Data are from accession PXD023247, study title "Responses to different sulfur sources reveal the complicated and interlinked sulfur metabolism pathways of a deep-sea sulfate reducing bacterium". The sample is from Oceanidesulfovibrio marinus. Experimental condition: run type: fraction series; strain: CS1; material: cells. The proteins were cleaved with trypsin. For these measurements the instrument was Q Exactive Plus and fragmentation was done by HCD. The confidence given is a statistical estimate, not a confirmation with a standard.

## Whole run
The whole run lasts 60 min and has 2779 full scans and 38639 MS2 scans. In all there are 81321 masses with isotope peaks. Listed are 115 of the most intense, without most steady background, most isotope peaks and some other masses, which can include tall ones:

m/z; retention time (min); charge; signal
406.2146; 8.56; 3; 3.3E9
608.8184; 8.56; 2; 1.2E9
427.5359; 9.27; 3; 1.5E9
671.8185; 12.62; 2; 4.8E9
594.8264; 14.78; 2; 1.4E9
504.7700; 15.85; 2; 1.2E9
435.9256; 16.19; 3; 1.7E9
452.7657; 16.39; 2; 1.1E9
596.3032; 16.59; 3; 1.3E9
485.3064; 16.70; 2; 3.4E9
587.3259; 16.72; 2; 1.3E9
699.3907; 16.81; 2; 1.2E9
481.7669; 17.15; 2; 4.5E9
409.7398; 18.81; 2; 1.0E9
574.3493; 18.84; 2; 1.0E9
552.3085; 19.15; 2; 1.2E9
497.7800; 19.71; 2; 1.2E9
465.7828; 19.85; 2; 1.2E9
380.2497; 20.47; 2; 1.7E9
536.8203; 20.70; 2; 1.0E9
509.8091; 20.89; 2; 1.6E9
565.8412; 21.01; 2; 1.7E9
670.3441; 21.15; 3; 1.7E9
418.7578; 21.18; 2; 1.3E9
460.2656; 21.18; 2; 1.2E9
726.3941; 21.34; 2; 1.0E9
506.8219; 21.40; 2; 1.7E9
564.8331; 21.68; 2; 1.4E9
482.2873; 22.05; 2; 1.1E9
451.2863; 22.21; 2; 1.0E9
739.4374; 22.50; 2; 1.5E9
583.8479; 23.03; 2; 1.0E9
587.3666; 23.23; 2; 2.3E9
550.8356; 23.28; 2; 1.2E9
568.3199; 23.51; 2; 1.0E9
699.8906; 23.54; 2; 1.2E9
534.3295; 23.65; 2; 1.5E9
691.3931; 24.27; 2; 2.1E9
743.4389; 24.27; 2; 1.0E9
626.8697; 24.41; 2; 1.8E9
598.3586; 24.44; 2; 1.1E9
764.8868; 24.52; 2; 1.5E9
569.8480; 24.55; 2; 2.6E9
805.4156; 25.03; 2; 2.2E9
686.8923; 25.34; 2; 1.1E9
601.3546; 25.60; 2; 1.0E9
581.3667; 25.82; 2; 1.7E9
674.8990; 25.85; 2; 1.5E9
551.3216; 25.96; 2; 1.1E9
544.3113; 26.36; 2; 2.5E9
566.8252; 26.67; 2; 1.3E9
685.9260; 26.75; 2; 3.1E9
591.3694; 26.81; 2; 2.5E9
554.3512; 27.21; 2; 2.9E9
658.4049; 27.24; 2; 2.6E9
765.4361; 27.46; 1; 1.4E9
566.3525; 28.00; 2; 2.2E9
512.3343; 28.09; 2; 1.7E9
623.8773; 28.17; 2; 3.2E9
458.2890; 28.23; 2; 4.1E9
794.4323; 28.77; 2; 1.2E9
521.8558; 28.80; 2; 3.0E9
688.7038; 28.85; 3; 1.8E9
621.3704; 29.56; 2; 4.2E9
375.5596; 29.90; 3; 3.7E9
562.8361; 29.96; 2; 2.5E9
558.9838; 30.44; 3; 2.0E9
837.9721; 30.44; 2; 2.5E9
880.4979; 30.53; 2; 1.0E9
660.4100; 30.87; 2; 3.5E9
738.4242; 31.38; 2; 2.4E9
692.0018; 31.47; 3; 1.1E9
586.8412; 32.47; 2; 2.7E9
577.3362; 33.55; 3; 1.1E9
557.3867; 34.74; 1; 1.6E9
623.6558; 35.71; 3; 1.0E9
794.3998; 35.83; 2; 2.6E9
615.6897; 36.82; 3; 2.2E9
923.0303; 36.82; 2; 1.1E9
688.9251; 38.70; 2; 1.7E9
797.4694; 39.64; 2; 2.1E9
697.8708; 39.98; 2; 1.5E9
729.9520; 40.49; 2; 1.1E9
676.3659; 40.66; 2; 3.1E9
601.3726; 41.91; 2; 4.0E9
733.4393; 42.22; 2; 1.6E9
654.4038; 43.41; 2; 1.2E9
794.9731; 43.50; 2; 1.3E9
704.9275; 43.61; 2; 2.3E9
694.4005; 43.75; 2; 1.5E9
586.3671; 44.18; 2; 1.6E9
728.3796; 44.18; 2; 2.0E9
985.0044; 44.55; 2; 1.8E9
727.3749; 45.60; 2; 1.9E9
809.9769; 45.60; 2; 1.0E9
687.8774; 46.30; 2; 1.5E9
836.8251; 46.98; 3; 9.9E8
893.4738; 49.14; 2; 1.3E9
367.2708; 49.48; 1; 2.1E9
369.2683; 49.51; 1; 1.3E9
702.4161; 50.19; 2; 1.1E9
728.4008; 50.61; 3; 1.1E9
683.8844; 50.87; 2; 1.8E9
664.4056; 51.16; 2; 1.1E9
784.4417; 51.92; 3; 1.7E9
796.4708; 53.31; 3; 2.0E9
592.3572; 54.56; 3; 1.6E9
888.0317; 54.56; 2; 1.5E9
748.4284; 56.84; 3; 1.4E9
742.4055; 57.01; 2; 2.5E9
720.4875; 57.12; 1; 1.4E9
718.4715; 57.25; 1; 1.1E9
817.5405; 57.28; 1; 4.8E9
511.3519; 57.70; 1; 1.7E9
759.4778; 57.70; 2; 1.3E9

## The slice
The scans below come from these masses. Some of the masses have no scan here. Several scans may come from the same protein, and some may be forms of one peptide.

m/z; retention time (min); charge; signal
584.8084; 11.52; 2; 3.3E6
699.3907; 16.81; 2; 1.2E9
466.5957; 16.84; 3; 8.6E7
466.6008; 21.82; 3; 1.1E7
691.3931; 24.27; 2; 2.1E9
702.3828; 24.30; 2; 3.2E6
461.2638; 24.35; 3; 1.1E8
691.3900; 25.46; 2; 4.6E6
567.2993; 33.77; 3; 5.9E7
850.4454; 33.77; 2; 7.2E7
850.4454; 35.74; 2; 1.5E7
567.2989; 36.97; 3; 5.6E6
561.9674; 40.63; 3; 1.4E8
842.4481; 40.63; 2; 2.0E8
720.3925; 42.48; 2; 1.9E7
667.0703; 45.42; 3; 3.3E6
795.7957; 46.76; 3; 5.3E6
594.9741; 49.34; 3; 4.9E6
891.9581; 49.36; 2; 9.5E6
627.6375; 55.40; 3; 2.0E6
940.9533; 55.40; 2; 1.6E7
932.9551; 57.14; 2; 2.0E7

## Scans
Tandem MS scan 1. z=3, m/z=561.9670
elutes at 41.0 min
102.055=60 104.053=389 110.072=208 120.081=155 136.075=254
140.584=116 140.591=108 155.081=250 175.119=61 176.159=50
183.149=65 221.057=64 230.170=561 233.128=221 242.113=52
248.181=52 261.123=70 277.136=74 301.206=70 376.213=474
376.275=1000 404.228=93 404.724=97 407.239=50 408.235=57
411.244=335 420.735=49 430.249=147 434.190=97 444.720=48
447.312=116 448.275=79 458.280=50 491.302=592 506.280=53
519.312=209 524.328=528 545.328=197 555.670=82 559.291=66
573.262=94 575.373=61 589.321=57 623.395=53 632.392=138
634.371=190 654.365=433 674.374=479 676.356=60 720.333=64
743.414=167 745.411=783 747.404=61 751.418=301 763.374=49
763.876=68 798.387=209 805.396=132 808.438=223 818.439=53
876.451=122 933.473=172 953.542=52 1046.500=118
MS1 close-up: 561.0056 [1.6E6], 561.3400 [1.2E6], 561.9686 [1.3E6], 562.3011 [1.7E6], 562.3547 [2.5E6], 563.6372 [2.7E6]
Interpretation: (tmt)-AEMLAMGPYDK(tmt) (prob. 99%)
Protein: OmpA-like domain-containing protein (DQK91_12675, A0A6P1ZG84)
Peak annotations: 376.275 y1, 745.411 b5, 491.302 y2, 230.170 cleaved tag, 674.374 b4, 376.213 y4(2+), 654.365 y3, 104.053 imm M, 751.418 y4, 136.075 imm Y, 155.081 int(GP), 808.438 y5, 233.128 int(PY-CO), 933.473 b7, 430.249 b2, 876.451 b6, 404.724 y5(2+), 301.206 b1, 261.123 int(PY), 102.055 imm E

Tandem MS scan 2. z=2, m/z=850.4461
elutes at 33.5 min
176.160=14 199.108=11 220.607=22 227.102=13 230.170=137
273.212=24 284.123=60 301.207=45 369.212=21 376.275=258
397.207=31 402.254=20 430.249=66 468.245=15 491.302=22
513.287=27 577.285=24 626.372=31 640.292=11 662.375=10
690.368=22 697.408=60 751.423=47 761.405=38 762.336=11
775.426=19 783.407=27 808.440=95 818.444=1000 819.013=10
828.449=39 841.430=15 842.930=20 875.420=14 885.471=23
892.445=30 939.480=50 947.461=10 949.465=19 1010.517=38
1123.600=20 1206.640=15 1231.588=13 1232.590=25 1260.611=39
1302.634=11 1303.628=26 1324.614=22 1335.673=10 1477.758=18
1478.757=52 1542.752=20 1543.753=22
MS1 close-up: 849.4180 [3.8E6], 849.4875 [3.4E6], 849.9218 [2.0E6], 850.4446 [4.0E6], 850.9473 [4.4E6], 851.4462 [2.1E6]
Relative to scan 1, the neutral mass is about 16.00 Da heavier. Shared peaks include that scan's b1, b2, y1, y2, y4 and y5. Moved by the same mass: that scan's b4 to 690.368, b5 to 761.405, b6 to 892.445, b7 to 949.465.
Interpretation: (tmt)-AEM(ox)LAMGPYDK(tmt) (prob. 99%)
Protein: OmpA-like domain-containing protein (DQK91_12675, A0A6P1ZG84)
Peak annotations: 818.444 prec-CH4SO(2+), 376.275 y1, 230.170 cleaved tag, 808.440 y5, 430.249 b2, 697.408 b5-CH4SO, 939.480 y6, 751.423 y4, 301.207 b1, 828.449 b6-CH4SO, 1260.611 b10-CH4SO, 761.405 b5, 1010.517 y7, 626.372 b4-CH4SO, 892.445 b6, 513.287 b3-CH4SO, 577.285 b3, 273.212 a1, 885.471 b7-CH4SO, 491.302 y2, 690.368 b4, 1324.614 b10, 1123.600 y8, 402.254 a2, 949.465 b7, 1206.640 y9-CH4SO, 841.430 prec-H2O(2+), 662.375 a4, 1335.673 y10-CH4SO

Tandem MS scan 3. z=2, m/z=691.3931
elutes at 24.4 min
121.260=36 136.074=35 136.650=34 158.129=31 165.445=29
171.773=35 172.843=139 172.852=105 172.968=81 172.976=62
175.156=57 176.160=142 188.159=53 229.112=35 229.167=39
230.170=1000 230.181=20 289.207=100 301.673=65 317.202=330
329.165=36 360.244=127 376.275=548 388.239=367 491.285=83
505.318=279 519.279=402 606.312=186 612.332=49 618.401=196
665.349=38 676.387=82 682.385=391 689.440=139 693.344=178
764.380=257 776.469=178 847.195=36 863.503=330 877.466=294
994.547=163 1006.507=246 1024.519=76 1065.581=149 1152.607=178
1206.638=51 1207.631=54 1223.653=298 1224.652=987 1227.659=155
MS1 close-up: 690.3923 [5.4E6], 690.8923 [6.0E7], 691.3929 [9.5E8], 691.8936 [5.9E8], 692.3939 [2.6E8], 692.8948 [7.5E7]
Interpretation: (tmt)-SAMSSAIEK(tmt) (prob. 99%)
Protein: OmpA-like domain-containing protein (DQK91_12675, A0A6P1ZG84)
Peak annotations: 230.170 cleaved tag, 376.275 y1, 519.279 b3, 682.385 prec-H2O(2+), 388.239 b2, 863.503 y6, 317.202 b1, 877.466 b7, 505.318 y2, 764.380 b6, 1006.507 b8, 618.401 y3, 606.312 b4, 693.344 b5, 776.469 y5, 994.547 y7, 1065.581 y8, 689.440 y4, 360.244 a2, 289.207 a1, 491.285 a3, 665.349 a5

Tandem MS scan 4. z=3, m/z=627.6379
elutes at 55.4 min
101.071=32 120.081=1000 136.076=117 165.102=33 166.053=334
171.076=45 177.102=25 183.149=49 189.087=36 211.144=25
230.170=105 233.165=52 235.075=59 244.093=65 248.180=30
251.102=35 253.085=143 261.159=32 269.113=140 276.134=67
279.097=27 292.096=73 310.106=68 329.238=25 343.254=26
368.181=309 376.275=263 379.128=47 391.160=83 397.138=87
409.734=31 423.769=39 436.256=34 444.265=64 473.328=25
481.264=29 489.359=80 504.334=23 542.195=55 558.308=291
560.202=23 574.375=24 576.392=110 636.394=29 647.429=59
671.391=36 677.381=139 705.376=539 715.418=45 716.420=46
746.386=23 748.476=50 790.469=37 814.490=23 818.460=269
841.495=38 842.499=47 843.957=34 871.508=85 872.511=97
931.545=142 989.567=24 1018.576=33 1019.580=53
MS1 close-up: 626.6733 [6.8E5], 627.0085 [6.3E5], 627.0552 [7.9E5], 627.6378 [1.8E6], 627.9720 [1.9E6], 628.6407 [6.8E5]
Interpretation: (tmt)-VDNFILFQDYSGSM(ox) (prob. 99%)
Protein: OmpA-like domain-containing protein (DQK91_12675, A0A6P1ZG84)
Peak annotations: 120.081 imm F, 705.376 b4, 166.053 y1, 558.308 b3, 818.460 b5, 253.085 y2, 931.545 b6, 677.381 a4, 136.076 imm Y, 230.170 cleaved tag, 397.138 y4, 391.160 int(FQD), 292.096 y3-H2O, 310.106 y3, 276.134 int(FQ), 244.093 int(QD), 444.265 b2, 235.075 y2-H2O, 542.195 y5-H2O, 233.165 int(FI-CO), 379.128 y4-H2O, 790.469 a5, 189.087 y2-CH4SO, 251.102 int(YS), 261.159 int(FI), 101.071 imm Q, 279.097 int(DY), 329.238 b1, 560.202 y5

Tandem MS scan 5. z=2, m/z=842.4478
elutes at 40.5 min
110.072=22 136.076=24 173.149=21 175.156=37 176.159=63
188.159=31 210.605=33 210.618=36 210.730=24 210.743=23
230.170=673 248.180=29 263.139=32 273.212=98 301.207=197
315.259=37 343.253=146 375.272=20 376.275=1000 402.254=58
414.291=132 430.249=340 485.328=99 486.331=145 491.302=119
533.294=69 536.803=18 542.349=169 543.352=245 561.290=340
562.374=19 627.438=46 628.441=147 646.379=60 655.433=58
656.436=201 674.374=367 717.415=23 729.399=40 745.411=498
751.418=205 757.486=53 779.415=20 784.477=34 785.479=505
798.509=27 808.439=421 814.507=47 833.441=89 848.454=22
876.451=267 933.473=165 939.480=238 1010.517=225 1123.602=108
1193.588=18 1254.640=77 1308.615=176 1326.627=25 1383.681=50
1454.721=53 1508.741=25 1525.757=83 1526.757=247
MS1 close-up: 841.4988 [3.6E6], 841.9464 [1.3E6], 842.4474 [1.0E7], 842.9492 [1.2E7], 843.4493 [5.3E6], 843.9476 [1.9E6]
The same neutral mass as scan 1, at another charge. Recurring here: that scan's b4, b5, b6, b7, y1, y2, y4 and y5.
Interpretation: (tmt)-AEMLAMGPYDK(tmt) (prob. 99%)
Protein: OmpA-like domain-containing protein (DQK91_12675, A0A6P1ZG84)
Peak annotations: 376.275 y1, 230.170 cleaved tag, 745.411 b5, 808.439 y5, 674.374 b4, 430.249 b2, 561.290 b3, 876.451 b6, 939.480 y6, 1010.517 y7, 751.418 y4, 301.207 b1, 1308.615 b10, 933.473 b7, 491.302 y2, 1123.602 y8, 273.212 a1, 833.441 prec-H2O(2+), 1254.640 y9, 533.294 a3, 646.379 a4, 402.254 a2, 1383.681 y10, 136.076 imm Y, 717.415 a5, 848.454 a6, 1193.588 b9

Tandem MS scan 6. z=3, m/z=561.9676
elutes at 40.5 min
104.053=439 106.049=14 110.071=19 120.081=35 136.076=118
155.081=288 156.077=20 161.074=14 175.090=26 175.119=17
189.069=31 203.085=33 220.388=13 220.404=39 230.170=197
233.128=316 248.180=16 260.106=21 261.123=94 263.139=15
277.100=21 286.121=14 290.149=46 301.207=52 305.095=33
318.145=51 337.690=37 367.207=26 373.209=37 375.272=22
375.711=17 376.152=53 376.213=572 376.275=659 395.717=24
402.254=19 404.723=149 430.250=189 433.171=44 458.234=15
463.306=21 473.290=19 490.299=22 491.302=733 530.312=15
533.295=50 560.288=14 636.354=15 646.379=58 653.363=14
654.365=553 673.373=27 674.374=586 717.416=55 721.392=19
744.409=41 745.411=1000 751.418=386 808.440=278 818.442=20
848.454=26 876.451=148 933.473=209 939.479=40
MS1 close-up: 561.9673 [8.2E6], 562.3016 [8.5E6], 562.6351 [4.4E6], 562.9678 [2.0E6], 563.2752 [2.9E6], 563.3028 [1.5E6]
The same neutral mass as scan 5, in a different charge state and at about the same time. Recurring here: that scan's b5, b6, b7, y1, y2, y4, y5 and y6.
Interpretation: (tmt)-AEMLAMGPYDK(tmt) (prob. 99%)
Protein: OmpA-like domain-containing protein (DQK91_12675, A0A6P1ZG84)
Peak annotations: 745.411 b5, 491.302 y2, 376.275 y1, 674.374 b4, 376.213 y4(2+), 654.365 y3, 104.053 imm M, 751.418 y4, 233.128 int(PY-CO), 155.081 int(GP), 808.440 y5, 933.473 b7, 230.170 cleaved tag, 430.250 b2, 404.723 y5(2+), 876.451 b6, 136.076 imm Y, 261.123 int(PY), 646.379 a4, 717.416 a5, 376.152 int(PYD), 301.207 b1, 318.145 int(GPY), 533.295 a3, 433.171 int(GPYD), 939.479 y6, 203.085 int(AM), 189.069 int(MG), 367.207 y4-H2O(2+), 175.090 int(AM-CO), 848.454 a6, 395.717 y5-H2O(2+), 260.106 int(AMG), 402.254 a2, 473.290 y2-H2O, 636.354 y3-H2O, 161.074 int(MG-CO), 286.121 int(MGP)

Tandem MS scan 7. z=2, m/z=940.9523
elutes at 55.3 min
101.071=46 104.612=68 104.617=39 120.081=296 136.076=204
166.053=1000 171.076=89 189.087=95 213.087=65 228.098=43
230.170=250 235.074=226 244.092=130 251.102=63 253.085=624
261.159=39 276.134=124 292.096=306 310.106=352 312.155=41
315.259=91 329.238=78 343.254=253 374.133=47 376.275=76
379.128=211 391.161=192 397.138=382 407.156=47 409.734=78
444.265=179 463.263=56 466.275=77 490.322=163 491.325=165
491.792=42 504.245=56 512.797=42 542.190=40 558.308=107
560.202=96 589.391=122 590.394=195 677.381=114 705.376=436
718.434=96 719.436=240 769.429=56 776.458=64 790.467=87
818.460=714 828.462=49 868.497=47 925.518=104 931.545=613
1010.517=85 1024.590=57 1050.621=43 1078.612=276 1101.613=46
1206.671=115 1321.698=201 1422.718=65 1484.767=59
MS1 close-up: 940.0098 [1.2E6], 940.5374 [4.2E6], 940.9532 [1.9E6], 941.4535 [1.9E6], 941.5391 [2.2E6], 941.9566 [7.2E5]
Same neutral mass as scan 4, at another charge and at about the same time. The peaks in common include scan 4's b4, b5, b6, y1, y2, y3, y4 and y5.
Interpretation: (tmt)-VDNFILFQDYSGSM(ox) (prob. 99%)
Protein: OmpA-like domain-containing protein (DQK91_12675, A0A6P1ZG84)
Peak annotations: 166.053 y1, 818.460 b5, 253.085 y2, 931.545 b6, 705.376 b4, 397.138 y4, 310.106 y3, 292.096 y3-H2O, 120.081 imm F, 1078.612 b7, 230.170 cleaved tag, 235.074 y2-H2O, 379.128 y4-H2O, 136.076 imm Y, 1321.698 b9, 391.161 int(FQD), 444.265 b2, 244.092 int(QD), 276.134 int(FQ), 1206.671 b8, 677.381 a4, 558.308 b3, 560.202 y5, 189.087 y2-CH4SO, 790.467 a5, 329.238 b1, 251.102 int(YS), 1484.767 b10, 504.245 int(LFQD), 407.156 int(QDY), 101.071 imm Q, 1050.621 a7, 542.190 y5-H2O, 261.159 int(FI)

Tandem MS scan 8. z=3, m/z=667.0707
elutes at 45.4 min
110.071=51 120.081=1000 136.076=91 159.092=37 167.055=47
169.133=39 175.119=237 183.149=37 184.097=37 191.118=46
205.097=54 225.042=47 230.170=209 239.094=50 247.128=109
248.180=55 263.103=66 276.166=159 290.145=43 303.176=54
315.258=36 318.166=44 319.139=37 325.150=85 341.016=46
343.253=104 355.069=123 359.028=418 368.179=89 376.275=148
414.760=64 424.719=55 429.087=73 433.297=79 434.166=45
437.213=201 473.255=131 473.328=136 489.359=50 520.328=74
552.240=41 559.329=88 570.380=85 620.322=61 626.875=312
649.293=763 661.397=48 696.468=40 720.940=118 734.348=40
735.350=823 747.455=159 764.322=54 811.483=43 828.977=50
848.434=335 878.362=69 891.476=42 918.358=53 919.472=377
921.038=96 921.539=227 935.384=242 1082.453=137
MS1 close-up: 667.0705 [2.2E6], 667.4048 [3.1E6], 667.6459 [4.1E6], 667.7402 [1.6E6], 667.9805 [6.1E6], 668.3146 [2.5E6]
Interpretation: (tmt)-ISELRPVLDNLSGK(tmt) (prob. 99%)
Protein: OmpA-like domain-containing protein (DQK91_12675, A0A6P1ZG84)
Peak annotations: 626.875 b9(2+), 230.170 cleaved tag, 747.455 y5, 376.275 y1, 720.940 y11(2+), 343.253 b1, 559.329 b3, 433.297 y2, 520.328 y3, 414.760 b5(2+), 828.977 y13(2+), 661.397 prec-NH3(3+), 811.483 b5-NH3, 315.258 a1

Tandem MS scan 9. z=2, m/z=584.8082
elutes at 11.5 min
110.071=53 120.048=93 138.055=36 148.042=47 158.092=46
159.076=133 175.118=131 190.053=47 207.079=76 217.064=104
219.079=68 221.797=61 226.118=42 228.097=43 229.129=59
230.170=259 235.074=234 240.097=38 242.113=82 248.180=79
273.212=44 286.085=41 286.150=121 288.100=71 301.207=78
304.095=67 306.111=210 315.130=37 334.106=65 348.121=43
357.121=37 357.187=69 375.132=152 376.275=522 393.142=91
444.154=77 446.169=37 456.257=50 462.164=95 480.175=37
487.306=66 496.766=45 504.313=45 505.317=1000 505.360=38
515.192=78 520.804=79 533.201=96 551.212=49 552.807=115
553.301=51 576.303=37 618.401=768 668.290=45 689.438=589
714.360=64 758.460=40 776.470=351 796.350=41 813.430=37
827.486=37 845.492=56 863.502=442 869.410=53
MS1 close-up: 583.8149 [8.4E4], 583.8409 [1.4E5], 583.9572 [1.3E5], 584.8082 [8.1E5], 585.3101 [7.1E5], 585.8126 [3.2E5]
Compared with scan 3, the neutral mass is about 213.17 Da lighter. Shared peaks include scan 3's y1, y2, y3, y4, y5 and y6. Moved by the same mass: that scan's b3 to 306.111, b4 to 393.142, b5 to 480.175, b6 to 551.212.
Interpretation: SAM(ox)SSAIEK(tmt) (prob. 99%)
Protein: OmpA-like domain-containing protein (DQK91_12675, A0A6P1ZG84)
Peak annotations: 505.317 y2, 618.401 y3, 689.438 y4, 376.275 y1, 863.502 y6, 776.470 y5, 230.170 cleaved tag, 235.074 int(M(ox)S), 306.111 b3, 375.132 b4-H2O, 159.076 b2, 552.807 prec-CH4SO(2+), 217.064 int(M(ox)S-H2O), 533.201 b6-H2O, 462.164 b5-H2O, 393.142 b4, 242.113 b3-CH4SO, 207.079 int(M(ox)S-CO), 288.100 b3-H2O, 219.079 int(AM(ox)), 487.306 y2-H2O, 845.492 y6-H2O, 551.212 b6, 496.766 y7-H2O(2+), 758.460 y5-H2O, 480.175 b5

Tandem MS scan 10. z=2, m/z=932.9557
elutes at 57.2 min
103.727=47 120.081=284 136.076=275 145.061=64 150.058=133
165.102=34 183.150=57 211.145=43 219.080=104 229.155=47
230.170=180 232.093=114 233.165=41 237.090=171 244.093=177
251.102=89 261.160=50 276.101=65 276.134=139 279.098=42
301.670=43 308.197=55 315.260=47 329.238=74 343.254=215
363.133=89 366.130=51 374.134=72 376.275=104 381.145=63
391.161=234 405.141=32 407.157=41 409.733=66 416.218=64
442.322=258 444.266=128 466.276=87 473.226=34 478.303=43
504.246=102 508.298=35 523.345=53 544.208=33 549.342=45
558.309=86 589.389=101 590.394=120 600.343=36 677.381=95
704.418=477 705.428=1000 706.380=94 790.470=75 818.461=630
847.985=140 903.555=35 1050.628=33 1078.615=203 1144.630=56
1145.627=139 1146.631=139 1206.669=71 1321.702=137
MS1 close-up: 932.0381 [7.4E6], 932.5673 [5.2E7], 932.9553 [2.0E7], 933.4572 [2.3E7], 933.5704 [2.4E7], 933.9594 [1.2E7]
Compared with scan 7, the neutral mass is about 15.99 Da lighter. The peaks in common include that scan's b1, b2, b3, b5, b7, b8 and b9. Moved by the same mass: that scan's y1 to 150.058, y2 to 237.090, y4 to 381.145, y5 to 544.208.
Interpretation: (tmt)-VDNFILFQDYSGSM (prob. 99%)
Protein: OmpA-like domain-containing protein (DQK91_12675, A0A6P1ZG84)
Peak annotations: 818.461 b5, 120.081 imm F, 136.076 imm Y, 391.161 int(FQD), 1078.615 b7, 230.170 cleaved tag, 237.090 y2, 1321.702 b9, 150.058 y1, 444.266 b2, 232.093 int(SGS), 219.080 y2-H2O, 504.246 int(LFQD), 363.133 y4-H2O, 558.309 b3, 790.470 a5, 329.238 b1, 1206.669 b8, 276.101 y3-H2O, 381.145 y4, 366.130 int(DYS), 407.157 int(QDY), 544.208 y5

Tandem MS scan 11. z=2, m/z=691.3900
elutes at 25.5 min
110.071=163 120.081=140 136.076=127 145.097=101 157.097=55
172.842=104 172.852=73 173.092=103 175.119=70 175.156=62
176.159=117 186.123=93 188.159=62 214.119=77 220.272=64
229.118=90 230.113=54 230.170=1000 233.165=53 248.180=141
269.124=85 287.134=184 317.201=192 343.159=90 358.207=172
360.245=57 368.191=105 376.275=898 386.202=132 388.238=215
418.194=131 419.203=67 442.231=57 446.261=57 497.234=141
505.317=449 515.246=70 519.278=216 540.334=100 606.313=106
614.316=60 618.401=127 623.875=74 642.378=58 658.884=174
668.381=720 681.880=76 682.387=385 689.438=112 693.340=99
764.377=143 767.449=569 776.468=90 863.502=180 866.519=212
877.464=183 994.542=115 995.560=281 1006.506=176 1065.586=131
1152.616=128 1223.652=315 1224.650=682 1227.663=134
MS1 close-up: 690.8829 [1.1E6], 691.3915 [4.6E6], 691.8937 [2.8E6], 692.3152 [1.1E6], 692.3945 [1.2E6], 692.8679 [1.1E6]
The same precursor as scan 3. Shared peaks include that scan's y1, y2, y3, y4, y5, y6, y7 and y8.
Interpretation: (tmt)-SAMSSAIEK(tmt) (prob. 99%)
Protein: OmpA-like domain-containing protein (DQK91_12675, A0A6P1ZG84)
Peak annotations: 230.170 cleaved tag, 376.275 y1, 505.317 y2, 682.387 prec-H2O(2+), 519.278 b3, 388.238 b2, 317.201 b1, 877.464 b7, 863.502 y6, 1006.506 b8, 764.377 b6, 1065.586 y8, 618.401 y3, 994.542 y7, 689.438 y4, 606.313 b4, 693.340 b5, 776.468 y5, 360.245 a2

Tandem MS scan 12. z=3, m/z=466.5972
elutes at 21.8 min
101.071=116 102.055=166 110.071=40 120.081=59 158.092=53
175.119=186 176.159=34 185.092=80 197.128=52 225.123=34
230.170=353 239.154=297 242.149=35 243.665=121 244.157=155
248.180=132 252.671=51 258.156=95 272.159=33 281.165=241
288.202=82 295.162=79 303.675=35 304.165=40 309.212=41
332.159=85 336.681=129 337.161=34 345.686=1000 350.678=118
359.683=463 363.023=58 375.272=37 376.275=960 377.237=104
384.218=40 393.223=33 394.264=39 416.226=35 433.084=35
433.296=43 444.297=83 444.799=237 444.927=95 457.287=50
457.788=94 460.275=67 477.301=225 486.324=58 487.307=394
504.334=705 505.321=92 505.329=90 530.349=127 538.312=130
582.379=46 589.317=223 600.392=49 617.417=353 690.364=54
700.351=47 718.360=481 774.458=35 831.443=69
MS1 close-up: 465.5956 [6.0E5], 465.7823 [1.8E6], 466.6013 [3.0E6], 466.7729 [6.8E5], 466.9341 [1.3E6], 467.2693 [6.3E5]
Interpretation: (tmt)-SAM(ox)SSAIEK(tmt) (prob. 80%)
Protein: OmpA-like domain-containing protein (DQK91_12675, A0A6P1ZG84), if the peptide is right
Peak annotations: 376.275 y1, 487.307 y2-H2O, 230.170 cleaved tag, 102.055 imm E, 244.157 y2-H2O(2+), 505.321 y2, 600.392 y3-H2O

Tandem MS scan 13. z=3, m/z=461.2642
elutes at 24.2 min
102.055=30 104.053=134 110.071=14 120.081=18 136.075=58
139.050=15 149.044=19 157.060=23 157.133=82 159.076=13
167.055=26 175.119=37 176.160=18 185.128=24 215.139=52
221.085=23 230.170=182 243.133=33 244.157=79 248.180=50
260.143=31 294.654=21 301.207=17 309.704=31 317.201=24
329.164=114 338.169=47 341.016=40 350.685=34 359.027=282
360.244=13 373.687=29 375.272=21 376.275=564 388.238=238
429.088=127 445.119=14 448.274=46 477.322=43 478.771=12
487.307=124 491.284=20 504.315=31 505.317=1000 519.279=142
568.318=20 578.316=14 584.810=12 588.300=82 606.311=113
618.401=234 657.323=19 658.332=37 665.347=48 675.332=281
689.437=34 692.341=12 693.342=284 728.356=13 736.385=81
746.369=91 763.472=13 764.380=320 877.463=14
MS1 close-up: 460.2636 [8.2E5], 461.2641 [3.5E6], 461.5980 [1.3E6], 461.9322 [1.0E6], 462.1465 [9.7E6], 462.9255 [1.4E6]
The same neutral mass as scan 3, in a different charge state and at about the same time. The peaks in common include that scan's b4, b5, b6, b7, y1, y2, y3 and y4.
Interpretation: (tmt)-SAMSSAIEK(tmt) (prob. 99%)
Protein: OmpA-like domain-containing protein (DQK91_12675, A0A6P1ZG84)
Peak annotations: 505.317 y2, 376.275 y1, 764.380 b6, 693.342 b5, 675.332 b5-H2O, 388.238 b2, 618.401 y3, 230.170 cleaved tag, 519.279 b3, 104.053 imm M, 487.307 y2-H2O, 606.311 b4, 746.369 b6-H2O, 588.300 b4-H2O, 157.133 int(AI-CO), 736.385 a6, 244.157 y2-H2O(2+), 215.139 int(IE-CO), 665.347 a5, 689.437 y4, 243.133 int(IE), 309.704 y3(2+), 102.055 imm E, 185.128 int(AI), 317.201 b1, 491.284 a3, 578.316 a4, 877.463 b7, 159.076 int(SA), 360.244 a2

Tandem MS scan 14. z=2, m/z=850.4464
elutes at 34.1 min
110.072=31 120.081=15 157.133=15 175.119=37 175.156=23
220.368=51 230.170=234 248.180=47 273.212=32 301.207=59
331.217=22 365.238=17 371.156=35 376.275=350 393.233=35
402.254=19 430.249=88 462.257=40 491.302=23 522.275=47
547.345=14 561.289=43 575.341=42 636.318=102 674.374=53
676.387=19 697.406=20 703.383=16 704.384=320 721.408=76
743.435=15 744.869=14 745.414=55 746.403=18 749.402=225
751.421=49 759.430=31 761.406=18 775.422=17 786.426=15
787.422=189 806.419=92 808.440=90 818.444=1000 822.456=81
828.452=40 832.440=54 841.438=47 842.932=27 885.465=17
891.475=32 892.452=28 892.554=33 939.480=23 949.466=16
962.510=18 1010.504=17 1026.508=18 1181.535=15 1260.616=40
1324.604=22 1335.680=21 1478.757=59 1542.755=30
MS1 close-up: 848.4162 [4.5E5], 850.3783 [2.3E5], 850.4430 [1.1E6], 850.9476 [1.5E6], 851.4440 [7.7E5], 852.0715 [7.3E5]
Same precursor as scan 2. A modification may sit on another residue here, which would move the fragments between the two sites. Shared peaks include scan 2's b2, b6, b7, b10, y1, y2, y4 and y5.
Interpretation: (tmt)-AEMLAM(ox)GPYDK(tmt) (prob. 99%)
Protein: OmpA-like domain-containing protein (DQK91_12675, A0A6P1ZG84)
Peak annotations: 818.444 prec-CH4SO(2+), 376.275 y1, 230.170 cleaved tag, 808.440 y5, 430.249 b2, 301.207 b1, 745.414 b5, 674.374 b4, 751.421 y4, 841.438 prec-H2O(2+), 561.289 b3, 828.452 b6-CH4SO, 1260.616 b10-CH4SO, 891.475 y6-CH4SO, 273.212 a1, 892.452 b6, 491.302 y2, 1324.604 b10, 1335.680 y10-CH4SO, 402.254 a2, 1026.508 y7, 962.510 y7-CH4SO, 885.465 b7-CH4SO, 949.466 b7

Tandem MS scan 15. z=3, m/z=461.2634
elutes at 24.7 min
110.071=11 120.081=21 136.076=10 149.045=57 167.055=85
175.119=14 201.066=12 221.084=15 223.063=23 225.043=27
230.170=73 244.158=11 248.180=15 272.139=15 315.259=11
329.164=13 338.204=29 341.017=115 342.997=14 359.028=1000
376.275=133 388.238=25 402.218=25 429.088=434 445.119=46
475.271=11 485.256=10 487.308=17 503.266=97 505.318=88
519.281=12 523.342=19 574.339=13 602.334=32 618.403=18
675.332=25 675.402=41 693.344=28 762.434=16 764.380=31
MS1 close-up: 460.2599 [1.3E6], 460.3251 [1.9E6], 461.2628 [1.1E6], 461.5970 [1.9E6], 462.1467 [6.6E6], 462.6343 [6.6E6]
Same precursor as scan 13. Shared peaks include scan 13's b2, b3, b5, b6, y1, y2 and y3.
Interpretation: (tmt)-SAMSSAIEK(tmt) (prob. 90%)
Protein: OmpA-like domain-containing protein (DQK91_12675, A0A6P1ZG84)
Peak annotations: 376.275 y1, 505.318 y2, 230.170 cleaved tag, 764.380 b6, 693.344 b5, 675.332 b5-H2O, 388.238 b2, 618.403 y3, 487.308 y2-H2O, 519.281 b3, 244.158 y2-H2O(2+)

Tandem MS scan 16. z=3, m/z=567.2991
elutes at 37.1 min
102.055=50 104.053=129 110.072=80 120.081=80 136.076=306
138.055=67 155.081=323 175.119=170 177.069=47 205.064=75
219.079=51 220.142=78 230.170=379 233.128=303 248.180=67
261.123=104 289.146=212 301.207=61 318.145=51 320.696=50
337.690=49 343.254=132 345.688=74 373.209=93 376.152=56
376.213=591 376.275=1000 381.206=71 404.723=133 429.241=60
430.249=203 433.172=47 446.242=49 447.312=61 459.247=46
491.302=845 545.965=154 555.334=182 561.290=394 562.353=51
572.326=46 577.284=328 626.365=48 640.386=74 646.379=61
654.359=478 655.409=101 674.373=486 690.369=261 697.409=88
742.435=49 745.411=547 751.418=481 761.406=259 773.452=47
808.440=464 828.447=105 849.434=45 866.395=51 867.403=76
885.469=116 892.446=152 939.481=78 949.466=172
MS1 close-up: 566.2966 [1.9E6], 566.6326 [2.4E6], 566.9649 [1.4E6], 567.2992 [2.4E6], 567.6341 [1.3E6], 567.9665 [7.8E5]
The same neutral mass as scan 2, at another charge, but 4 min later. Recurring here: scan 2's b5, b6, b7, y1, y2, y4, y5 and y6.
Interpretation: (tmt)-AEM(ox)LAMGPYDK(tmt) (prob. 90%); alternatively (tmt)-AEMLAM(ox)GPYDK(tmt) (prob. 10%)
The peaks do not settle the modification site.
Protein: OmpA-like domain-containing protein (DQK91_12675, A0A6P1ZG84)
Peak annotations for the first candidate: 376.275 y1, 491.302 y2, 376.213 y4(2+), 751.418 y4, 654.359 y3, 808.440 y5, 561.290 prec-H2O(3+), 230.170 cleaved tag, 577.284 b3, 155.081 int(GP), 136.076 imm Y, 233.128 int(PY-CO), 690.369 b4, 761.406 b5, 430.249 b2, 949.466 b7, 545.965 prec-CH4SO(3+), 892.446 b6, 404.723 y5(2+), 104.053 imm M, 885.469 b7-CH4SO, 828.447 b6-CH4SO, 261.123 int(PY), 697.409 b5-CH4SO, 939.481 y6, 301.207 b1, 376.152 int(PYD), 318.145 int(GPY), 102.055 imm E, 433.172 int(GPYD)

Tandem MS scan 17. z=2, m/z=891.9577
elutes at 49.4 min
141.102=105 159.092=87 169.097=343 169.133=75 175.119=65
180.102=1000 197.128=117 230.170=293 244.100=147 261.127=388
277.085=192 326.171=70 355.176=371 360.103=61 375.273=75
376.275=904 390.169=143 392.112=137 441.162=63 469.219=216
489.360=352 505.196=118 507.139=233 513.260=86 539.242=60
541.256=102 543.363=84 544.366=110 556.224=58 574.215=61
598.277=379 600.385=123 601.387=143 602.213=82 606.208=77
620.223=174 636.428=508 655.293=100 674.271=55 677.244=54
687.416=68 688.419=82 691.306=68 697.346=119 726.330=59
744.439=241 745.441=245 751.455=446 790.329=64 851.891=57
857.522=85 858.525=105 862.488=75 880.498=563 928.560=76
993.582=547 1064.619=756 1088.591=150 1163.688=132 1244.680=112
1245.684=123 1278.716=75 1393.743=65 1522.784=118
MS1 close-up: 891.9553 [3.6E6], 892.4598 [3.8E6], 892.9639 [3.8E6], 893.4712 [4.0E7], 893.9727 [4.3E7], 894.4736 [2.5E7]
Interpretation: LM(ox)EDDVALEDFLK(tmt) (prob. 99%)
Protein: OmpA-like domain-containing protein (DQK91_12675, A0A6P1ZG84)
Peak annotations: 376.275 y1, 1064.619 y7, 880.498 y5, 993.582 y6, 636.428 y3, 751.455 y4, 261.127 b2, 489.360 y2, 230.170 cleaved tag, 507.139 int(M(ox)EDD), 277.085 int(M(ox)E), 620.223 b5, 390.169 b3, 392.112 int(M(ox)ED), 1163.688 y8, 1522.784 y11, 505.196 b4, 197.128 b2-CH4SO, 655.293 b6-CH4SO, 602.213 b5-H2O, 1278.716 y9, 862.488 y5-H2O, 326.171 b3-CH4SO, 1393.743 y10, 790.329 b7, 360.103 int(EDD), 726.330 b7-CH4SO, 556.224 b5-CH4SO

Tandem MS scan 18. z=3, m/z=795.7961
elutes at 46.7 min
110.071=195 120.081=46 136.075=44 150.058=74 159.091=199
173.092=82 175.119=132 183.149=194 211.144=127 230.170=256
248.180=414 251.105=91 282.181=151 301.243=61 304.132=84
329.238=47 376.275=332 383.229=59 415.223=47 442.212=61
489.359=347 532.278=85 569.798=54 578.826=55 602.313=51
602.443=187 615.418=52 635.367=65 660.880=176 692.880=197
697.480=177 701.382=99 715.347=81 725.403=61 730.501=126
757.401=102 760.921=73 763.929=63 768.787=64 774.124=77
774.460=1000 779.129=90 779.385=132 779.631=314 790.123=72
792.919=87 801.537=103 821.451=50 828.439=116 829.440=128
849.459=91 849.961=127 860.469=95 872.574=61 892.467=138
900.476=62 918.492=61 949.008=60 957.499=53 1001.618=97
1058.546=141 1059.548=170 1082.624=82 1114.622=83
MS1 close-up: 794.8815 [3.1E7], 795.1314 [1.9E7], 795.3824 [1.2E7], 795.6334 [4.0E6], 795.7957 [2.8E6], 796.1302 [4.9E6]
Interpretation: (tmt)-D(-h2o)DM(ox)K(tmt)PILDEAAQIIK(tmt) (prob. 45%); alternatively (tmt)-DD(-h2o)M(ox)K(tmt)PILDEAAQIIK(tmt) (prob. 45%)
The peaks do not settle the modification site.
Protein: OmpA-like domain-containing protein (DQK91_12675, A0A6P1ZG84)
Peak annotations for the first candidate: 774.460 prec-CH4SO(3+), 489.359 y2, 376.275 y1, 230.170 cleaved tag, 692.880 b8(2+), 602.443 y3, 892.467 b12(2+), 730.501 y4, 828.439 b11(2+), 801.537 y5, 757.401 b9(2+), 1001.618 y7, 792.919 b10(2+), 790.123 prec-NH3(3+), 635.367 b7(2+), 442.212 b2, 872.574 y6, 949.008 b13(2+), 578.826 b6(2+)

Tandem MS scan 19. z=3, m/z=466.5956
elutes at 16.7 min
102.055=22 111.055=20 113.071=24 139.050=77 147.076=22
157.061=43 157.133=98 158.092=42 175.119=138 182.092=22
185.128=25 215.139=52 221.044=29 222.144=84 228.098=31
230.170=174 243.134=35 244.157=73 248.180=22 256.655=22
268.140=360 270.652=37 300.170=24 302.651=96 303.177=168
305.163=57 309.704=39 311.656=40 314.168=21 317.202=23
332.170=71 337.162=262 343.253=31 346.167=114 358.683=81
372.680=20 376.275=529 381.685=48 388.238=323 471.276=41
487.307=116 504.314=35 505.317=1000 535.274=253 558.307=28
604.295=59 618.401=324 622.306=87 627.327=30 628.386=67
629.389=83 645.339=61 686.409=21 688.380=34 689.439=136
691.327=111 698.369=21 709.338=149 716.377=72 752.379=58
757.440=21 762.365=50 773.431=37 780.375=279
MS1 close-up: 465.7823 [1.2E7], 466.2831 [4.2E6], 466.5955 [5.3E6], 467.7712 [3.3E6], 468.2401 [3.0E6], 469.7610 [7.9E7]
Relative to scan 9, this peptide measures about 229.16 Da heavier. Recurring here: that scan's y1, y2, y3 and y4. Moved by the same mass: that scan's b2 to 388.238, b3 to 535.274, b4 to 622.306, b5 to 709.338, b6 to 780.375.
Interpretation: (tmt)-SAM(ox)SSAIEK(tmt) (prob. 99%)
Protein: OmpA-like domain-containing protein (DQK91_12675, A0A6P1ZG84)
Peak annotations: 505.317 y2, 376.275 y1, 618.401 y3, 388.238 b2, 780.375 b6, 535.274 b3, 230.170 cleaved tag, 709.338 b5, 689.439 y4, 487.307 y2-H2O, 691.327 b5-H2O, 157.133 int(AI-CO), 622.306 b4, 244.157 y2-H2O(2+), 716.377 b6-CH4SO, 645.339 b5-CH4SO, 604.295 b4-H2O, 752.379 a6, 215.139 int(IE-CO), 762.365 b6-H2O, 471.276 b3-CH4SO, 309.704 y3(2+), 243.134 int(IE), 558.307 b4-CH4SO, 185.128 int(AI), 317.202 b1, 102.055 imm E, 314.168 int(AIE)

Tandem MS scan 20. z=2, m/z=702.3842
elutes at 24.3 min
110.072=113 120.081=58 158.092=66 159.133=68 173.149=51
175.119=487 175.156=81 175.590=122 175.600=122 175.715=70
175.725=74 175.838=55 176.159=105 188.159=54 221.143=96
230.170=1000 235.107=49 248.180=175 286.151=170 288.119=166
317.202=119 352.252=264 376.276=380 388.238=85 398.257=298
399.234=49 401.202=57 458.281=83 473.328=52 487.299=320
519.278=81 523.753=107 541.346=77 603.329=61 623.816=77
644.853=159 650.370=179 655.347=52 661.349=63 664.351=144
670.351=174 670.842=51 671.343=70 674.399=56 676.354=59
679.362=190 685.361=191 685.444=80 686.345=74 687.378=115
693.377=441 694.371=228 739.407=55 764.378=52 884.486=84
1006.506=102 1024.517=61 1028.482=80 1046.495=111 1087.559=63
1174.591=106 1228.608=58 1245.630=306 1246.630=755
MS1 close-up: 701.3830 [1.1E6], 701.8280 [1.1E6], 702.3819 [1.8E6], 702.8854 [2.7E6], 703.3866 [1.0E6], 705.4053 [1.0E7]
Interpretation: (tmt)-SAMSSAIEK(tmt) plus a sodium ion in place of a proton (+21.982 Da), site not determined (prob. 40%)
Protein: OmpA-like domain-containing protein (DQK91_12675, A0A6P1ZG84), if the peptide is right
Peak annotations: 230.170 cleaved tag, 693.377 prec-H2O(2+), 376.276 y1, 317.202 b1, 388.238 b2, 519.278 b3, 1028.482 b8, 1087.559 y8, 764.378 b6

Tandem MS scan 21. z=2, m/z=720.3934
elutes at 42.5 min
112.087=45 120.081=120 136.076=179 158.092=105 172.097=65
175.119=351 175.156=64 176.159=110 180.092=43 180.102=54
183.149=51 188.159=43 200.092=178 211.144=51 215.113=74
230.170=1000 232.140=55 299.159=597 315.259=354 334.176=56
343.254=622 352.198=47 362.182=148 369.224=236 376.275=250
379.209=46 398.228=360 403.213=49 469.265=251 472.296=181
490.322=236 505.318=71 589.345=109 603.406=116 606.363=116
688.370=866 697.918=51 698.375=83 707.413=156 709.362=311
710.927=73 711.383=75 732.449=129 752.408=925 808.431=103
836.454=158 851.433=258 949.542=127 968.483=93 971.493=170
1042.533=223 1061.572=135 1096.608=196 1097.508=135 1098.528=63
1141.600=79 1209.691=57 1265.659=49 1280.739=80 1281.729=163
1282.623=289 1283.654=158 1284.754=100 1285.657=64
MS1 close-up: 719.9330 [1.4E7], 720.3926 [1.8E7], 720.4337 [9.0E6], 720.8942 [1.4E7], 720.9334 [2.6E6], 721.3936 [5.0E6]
Interpretation: (tmt)-IQ(deam)TDYPIFGR (prob. 99%)
Protein: OmpA-like domain-containing protein (DQK91_12675, A0A6P1ZG84)
Peak annotations: 230.170 cleaved tag, 752.408 y6, 688.370 b4, 343.254 b1, 315.259 a1, 175.119 y1, 851.433 b5, 472.296 b2, 136.076 imm Y, 362.182 y3-NH3, 1061.572 b7, 120.081 imm F, 589.345 y5, 158.092 y1-NH3, 968.483 y8, 711.383 prec-H2O(2+), 215.113 y2-NH3, 232.140 y2, 211.144 int(PI), 183.149 int(PI-CO), 1265.659 b9, 379.209 y3, 112.087 imm R-NH3

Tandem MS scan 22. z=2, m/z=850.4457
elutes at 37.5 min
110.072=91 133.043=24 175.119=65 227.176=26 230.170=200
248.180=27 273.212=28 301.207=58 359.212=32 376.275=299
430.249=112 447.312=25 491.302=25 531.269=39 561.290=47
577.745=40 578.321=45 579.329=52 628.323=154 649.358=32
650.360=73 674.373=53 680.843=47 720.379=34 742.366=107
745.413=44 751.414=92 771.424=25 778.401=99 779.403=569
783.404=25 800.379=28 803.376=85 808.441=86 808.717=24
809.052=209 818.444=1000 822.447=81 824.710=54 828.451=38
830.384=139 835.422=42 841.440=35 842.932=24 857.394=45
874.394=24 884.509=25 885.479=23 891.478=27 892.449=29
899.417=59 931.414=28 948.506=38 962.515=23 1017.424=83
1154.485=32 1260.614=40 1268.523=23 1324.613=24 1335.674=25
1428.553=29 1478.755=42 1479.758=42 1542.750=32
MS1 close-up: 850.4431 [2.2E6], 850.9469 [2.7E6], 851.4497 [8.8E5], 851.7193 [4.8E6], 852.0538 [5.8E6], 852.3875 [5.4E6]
The same precursor as scan 2, but 4 min later. A modification may sit on another residue here, which would move the fragments between the two sites. Shared peaks include scan 2's b1, b2, b6, b10, y1, y2, y4 and y5.
Interpretation: (tmt)-AEMLAM(ox)GPYDK(tmt) (prob. 99%)
Protein: OmpA-like domain-containing protein (DQK91_12675, A0A6P1ZG84)
Peak annotations: 818.444 prec-CH4SO(2+), 376.275 y1, 230.170 cleaved tag, 430.249 b2, 751.414 y4, 808.441 y5, 301.207 b1, 674.373 b4, 561.290 b3, 745.413 b5, 1260.614 b10-CH4SO, 828.451 b6-CH4SO, 841.440 prec-H2O(2+), 892.449 b6, 273.212 a1, 891.478 y6-CH4SO, 1335.674 y10-CH4SO, 491.302 y2, 1324.613 b10, 962.515 y7-CH4SO

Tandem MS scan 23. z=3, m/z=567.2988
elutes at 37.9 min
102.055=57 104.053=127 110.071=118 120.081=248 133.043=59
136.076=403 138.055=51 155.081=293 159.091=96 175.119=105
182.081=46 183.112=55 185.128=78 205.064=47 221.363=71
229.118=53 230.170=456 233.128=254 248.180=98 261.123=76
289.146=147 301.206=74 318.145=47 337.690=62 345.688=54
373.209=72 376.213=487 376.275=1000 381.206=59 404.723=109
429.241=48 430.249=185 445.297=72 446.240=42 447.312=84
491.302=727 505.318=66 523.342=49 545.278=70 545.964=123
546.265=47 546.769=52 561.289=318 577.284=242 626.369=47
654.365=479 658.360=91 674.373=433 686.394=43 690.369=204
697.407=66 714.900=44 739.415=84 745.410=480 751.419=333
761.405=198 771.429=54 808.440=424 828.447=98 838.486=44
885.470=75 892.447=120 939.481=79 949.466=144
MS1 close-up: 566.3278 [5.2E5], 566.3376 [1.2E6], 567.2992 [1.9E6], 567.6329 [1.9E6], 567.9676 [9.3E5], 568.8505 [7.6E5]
Same precursor as scan 16. Recurring here: that scan's y1, y2, y3, y4, y4(2+), y5, y5(2+) and y6.
Interpretation: (tmt)-AEM(ox)LAMGPYDK(tmt) (prob. 95%)
Protein: OmpA-like domain-containing protein (DQK91_12675, A0A6P1ZG84)
Peak annotations: 376.275 y1, 491.302 y2, 376.213 y4(2+), 654.365 y3, 230.170 cleaved tag, 808.440 y5, 136.076 imm Y, 751.419 y4, 561.289 prec-H2O(3+), 155.081 int(GP), 233.128 int(PY-CO), 577.284 b3, 690.369 b4, 761.405 b5, 430.249 b2, 949.466 b7, 104.053 imm M, 545.964 prec-CH4SO(3+), 892.447 b6, 404.723 y5(2+), 828.447 b6-CH4SO, 939.481 y6, 185.128 int(LA), 261.123 int(PY), 885.470 b7-CH4SO, 301.206 b1, 697.407 b5-CH4SO, 102.055 imm E, 626.369 b4-CH4SO, 318.145 int(GPY)

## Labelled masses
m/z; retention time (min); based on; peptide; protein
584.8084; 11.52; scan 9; SAM(ox)SSAIEK(tmt); OmpA-like domain-containing protein (A0A6P1ZG84)
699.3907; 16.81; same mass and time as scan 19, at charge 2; (tmt)-SAM(ox)SSAIEK(tmt); OmpA-like domain-containing protein (A0A6P1ZG84)
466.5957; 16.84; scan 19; (tmt)-SAM(ox)SSAIEK(tmt); OmpA-like domain-containing protein (A0A6P1ZG84)
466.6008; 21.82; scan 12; (tmt)-SAM(ox)SSAIEK(tmt) (uncertain); OmpA-like domain-containing protein (A0A6P1ZG84), if the peptide is right
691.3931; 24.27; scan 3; (tmt)-SAMSSAIEK(tmt); OmpA-like domain-containing protein (A0A6P1ZG84)
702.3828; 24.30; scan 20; (tmt)-SAMSSAIEK(tmt) + a sodium ion in place of a proton (+21.982 Da) (site open) (only a guess); OmpA-like domain-containing protein (A0A6P1ZG84), if the peptide is right
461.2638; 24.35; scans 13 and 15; (tmt)-SAMSSAIEK(tmt); OmpA-like domain-containing protein (A0A6P1ZG84)
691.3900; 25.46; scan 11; (tmt)-SAMSSAIEK(tmt); OmpA-like domain-containing protein (A0A6P1ZG84)
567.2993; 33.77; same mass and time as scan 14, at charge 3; (tmt)-AEMLAM(ox)GPYDK(tmt); OmpA-like domain-containing protein (A0A6P1ZG84)
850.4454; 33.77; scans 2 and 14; (tmt)-AEM(ox)LAMGPYDK(tmt); OmpA-like domain-containing protein (A0A6P1ZG84)
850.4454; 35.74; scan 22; (tmt)-AEMLAM(ox)GPYDK(tmt); OmpA-like domain-containing protein (A0A6P1ZG84)
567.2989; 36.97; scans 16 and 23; (tmt)-AEM(ox)LAMGPYDK(tmt); OmpA-like domain-containing protein (A0A6P1ZG84)
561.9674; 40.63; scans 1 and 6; (tmt)-AEMLAMGPYDK(tmt); OmpA-like domain-containing protein (A0A6P1ZG84)
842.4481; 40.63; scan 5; (tmt)-AEMLAMGPYDK(tmt); OmpA-like domain-containing protein (A0A6P1ZG84)
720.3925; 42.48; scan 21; (tmt)-IQ(deam)TDYPIFGR; OmpA-like domain-containing protein (A0A6P1ZG84)
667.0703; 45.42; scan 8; (tmt)-ISELRPVLDNLSGK(tmt); OmpA-like domain-containing protein (A0A6P1ZG84)
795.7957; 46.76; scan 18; (tmt)-D(-h2o)DM(ox)K(tmt)PILDEAAQIIK(tmt) (site uncertain); OmpA-like domain-containing protein (A0A6P1ZG84)
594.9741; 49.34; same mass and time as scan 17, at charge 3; LM(ox)EDDVALEDFLK(tmt); OmpA-like domain-containing protein (A0A6P1ZG84)
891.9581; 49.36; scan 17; LM(ox)EDDVALEDFLK(tmt); OmpA-like domain-containing protein (A0A6P1ZG84)
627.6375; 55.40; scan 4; (tmt)-VDNFILFQDYSGSM(ox); OmpA-like domain-containing protein (A0A6P1ZG84)
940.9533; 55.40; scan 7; (tmt)-VDNFILFQDYSGSM(ox); OmpA-like domain-containing protein (A0A6P1ZG84)
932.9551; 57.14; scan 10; (tmt)-VDNFILFQDYSGSM; OmpA-like domain-containing protein (A0A6P1ZG84)

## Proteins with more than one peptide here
- Scans 1, 2, 3, 4, 5, 6, 7, 8, 9, 10, 11, 13, 14, 15, 16, 17, 18, 19, 21, 22 and 23: 7 peptides of OmpA-like domain-containing protein (DQK91_12675, A0A6P1ZG84). These scans cover residues 33-46, 88-117, 125-138, 205-217 and 248-262 of its 340 residues. Scans 12 and 20 may belong here too.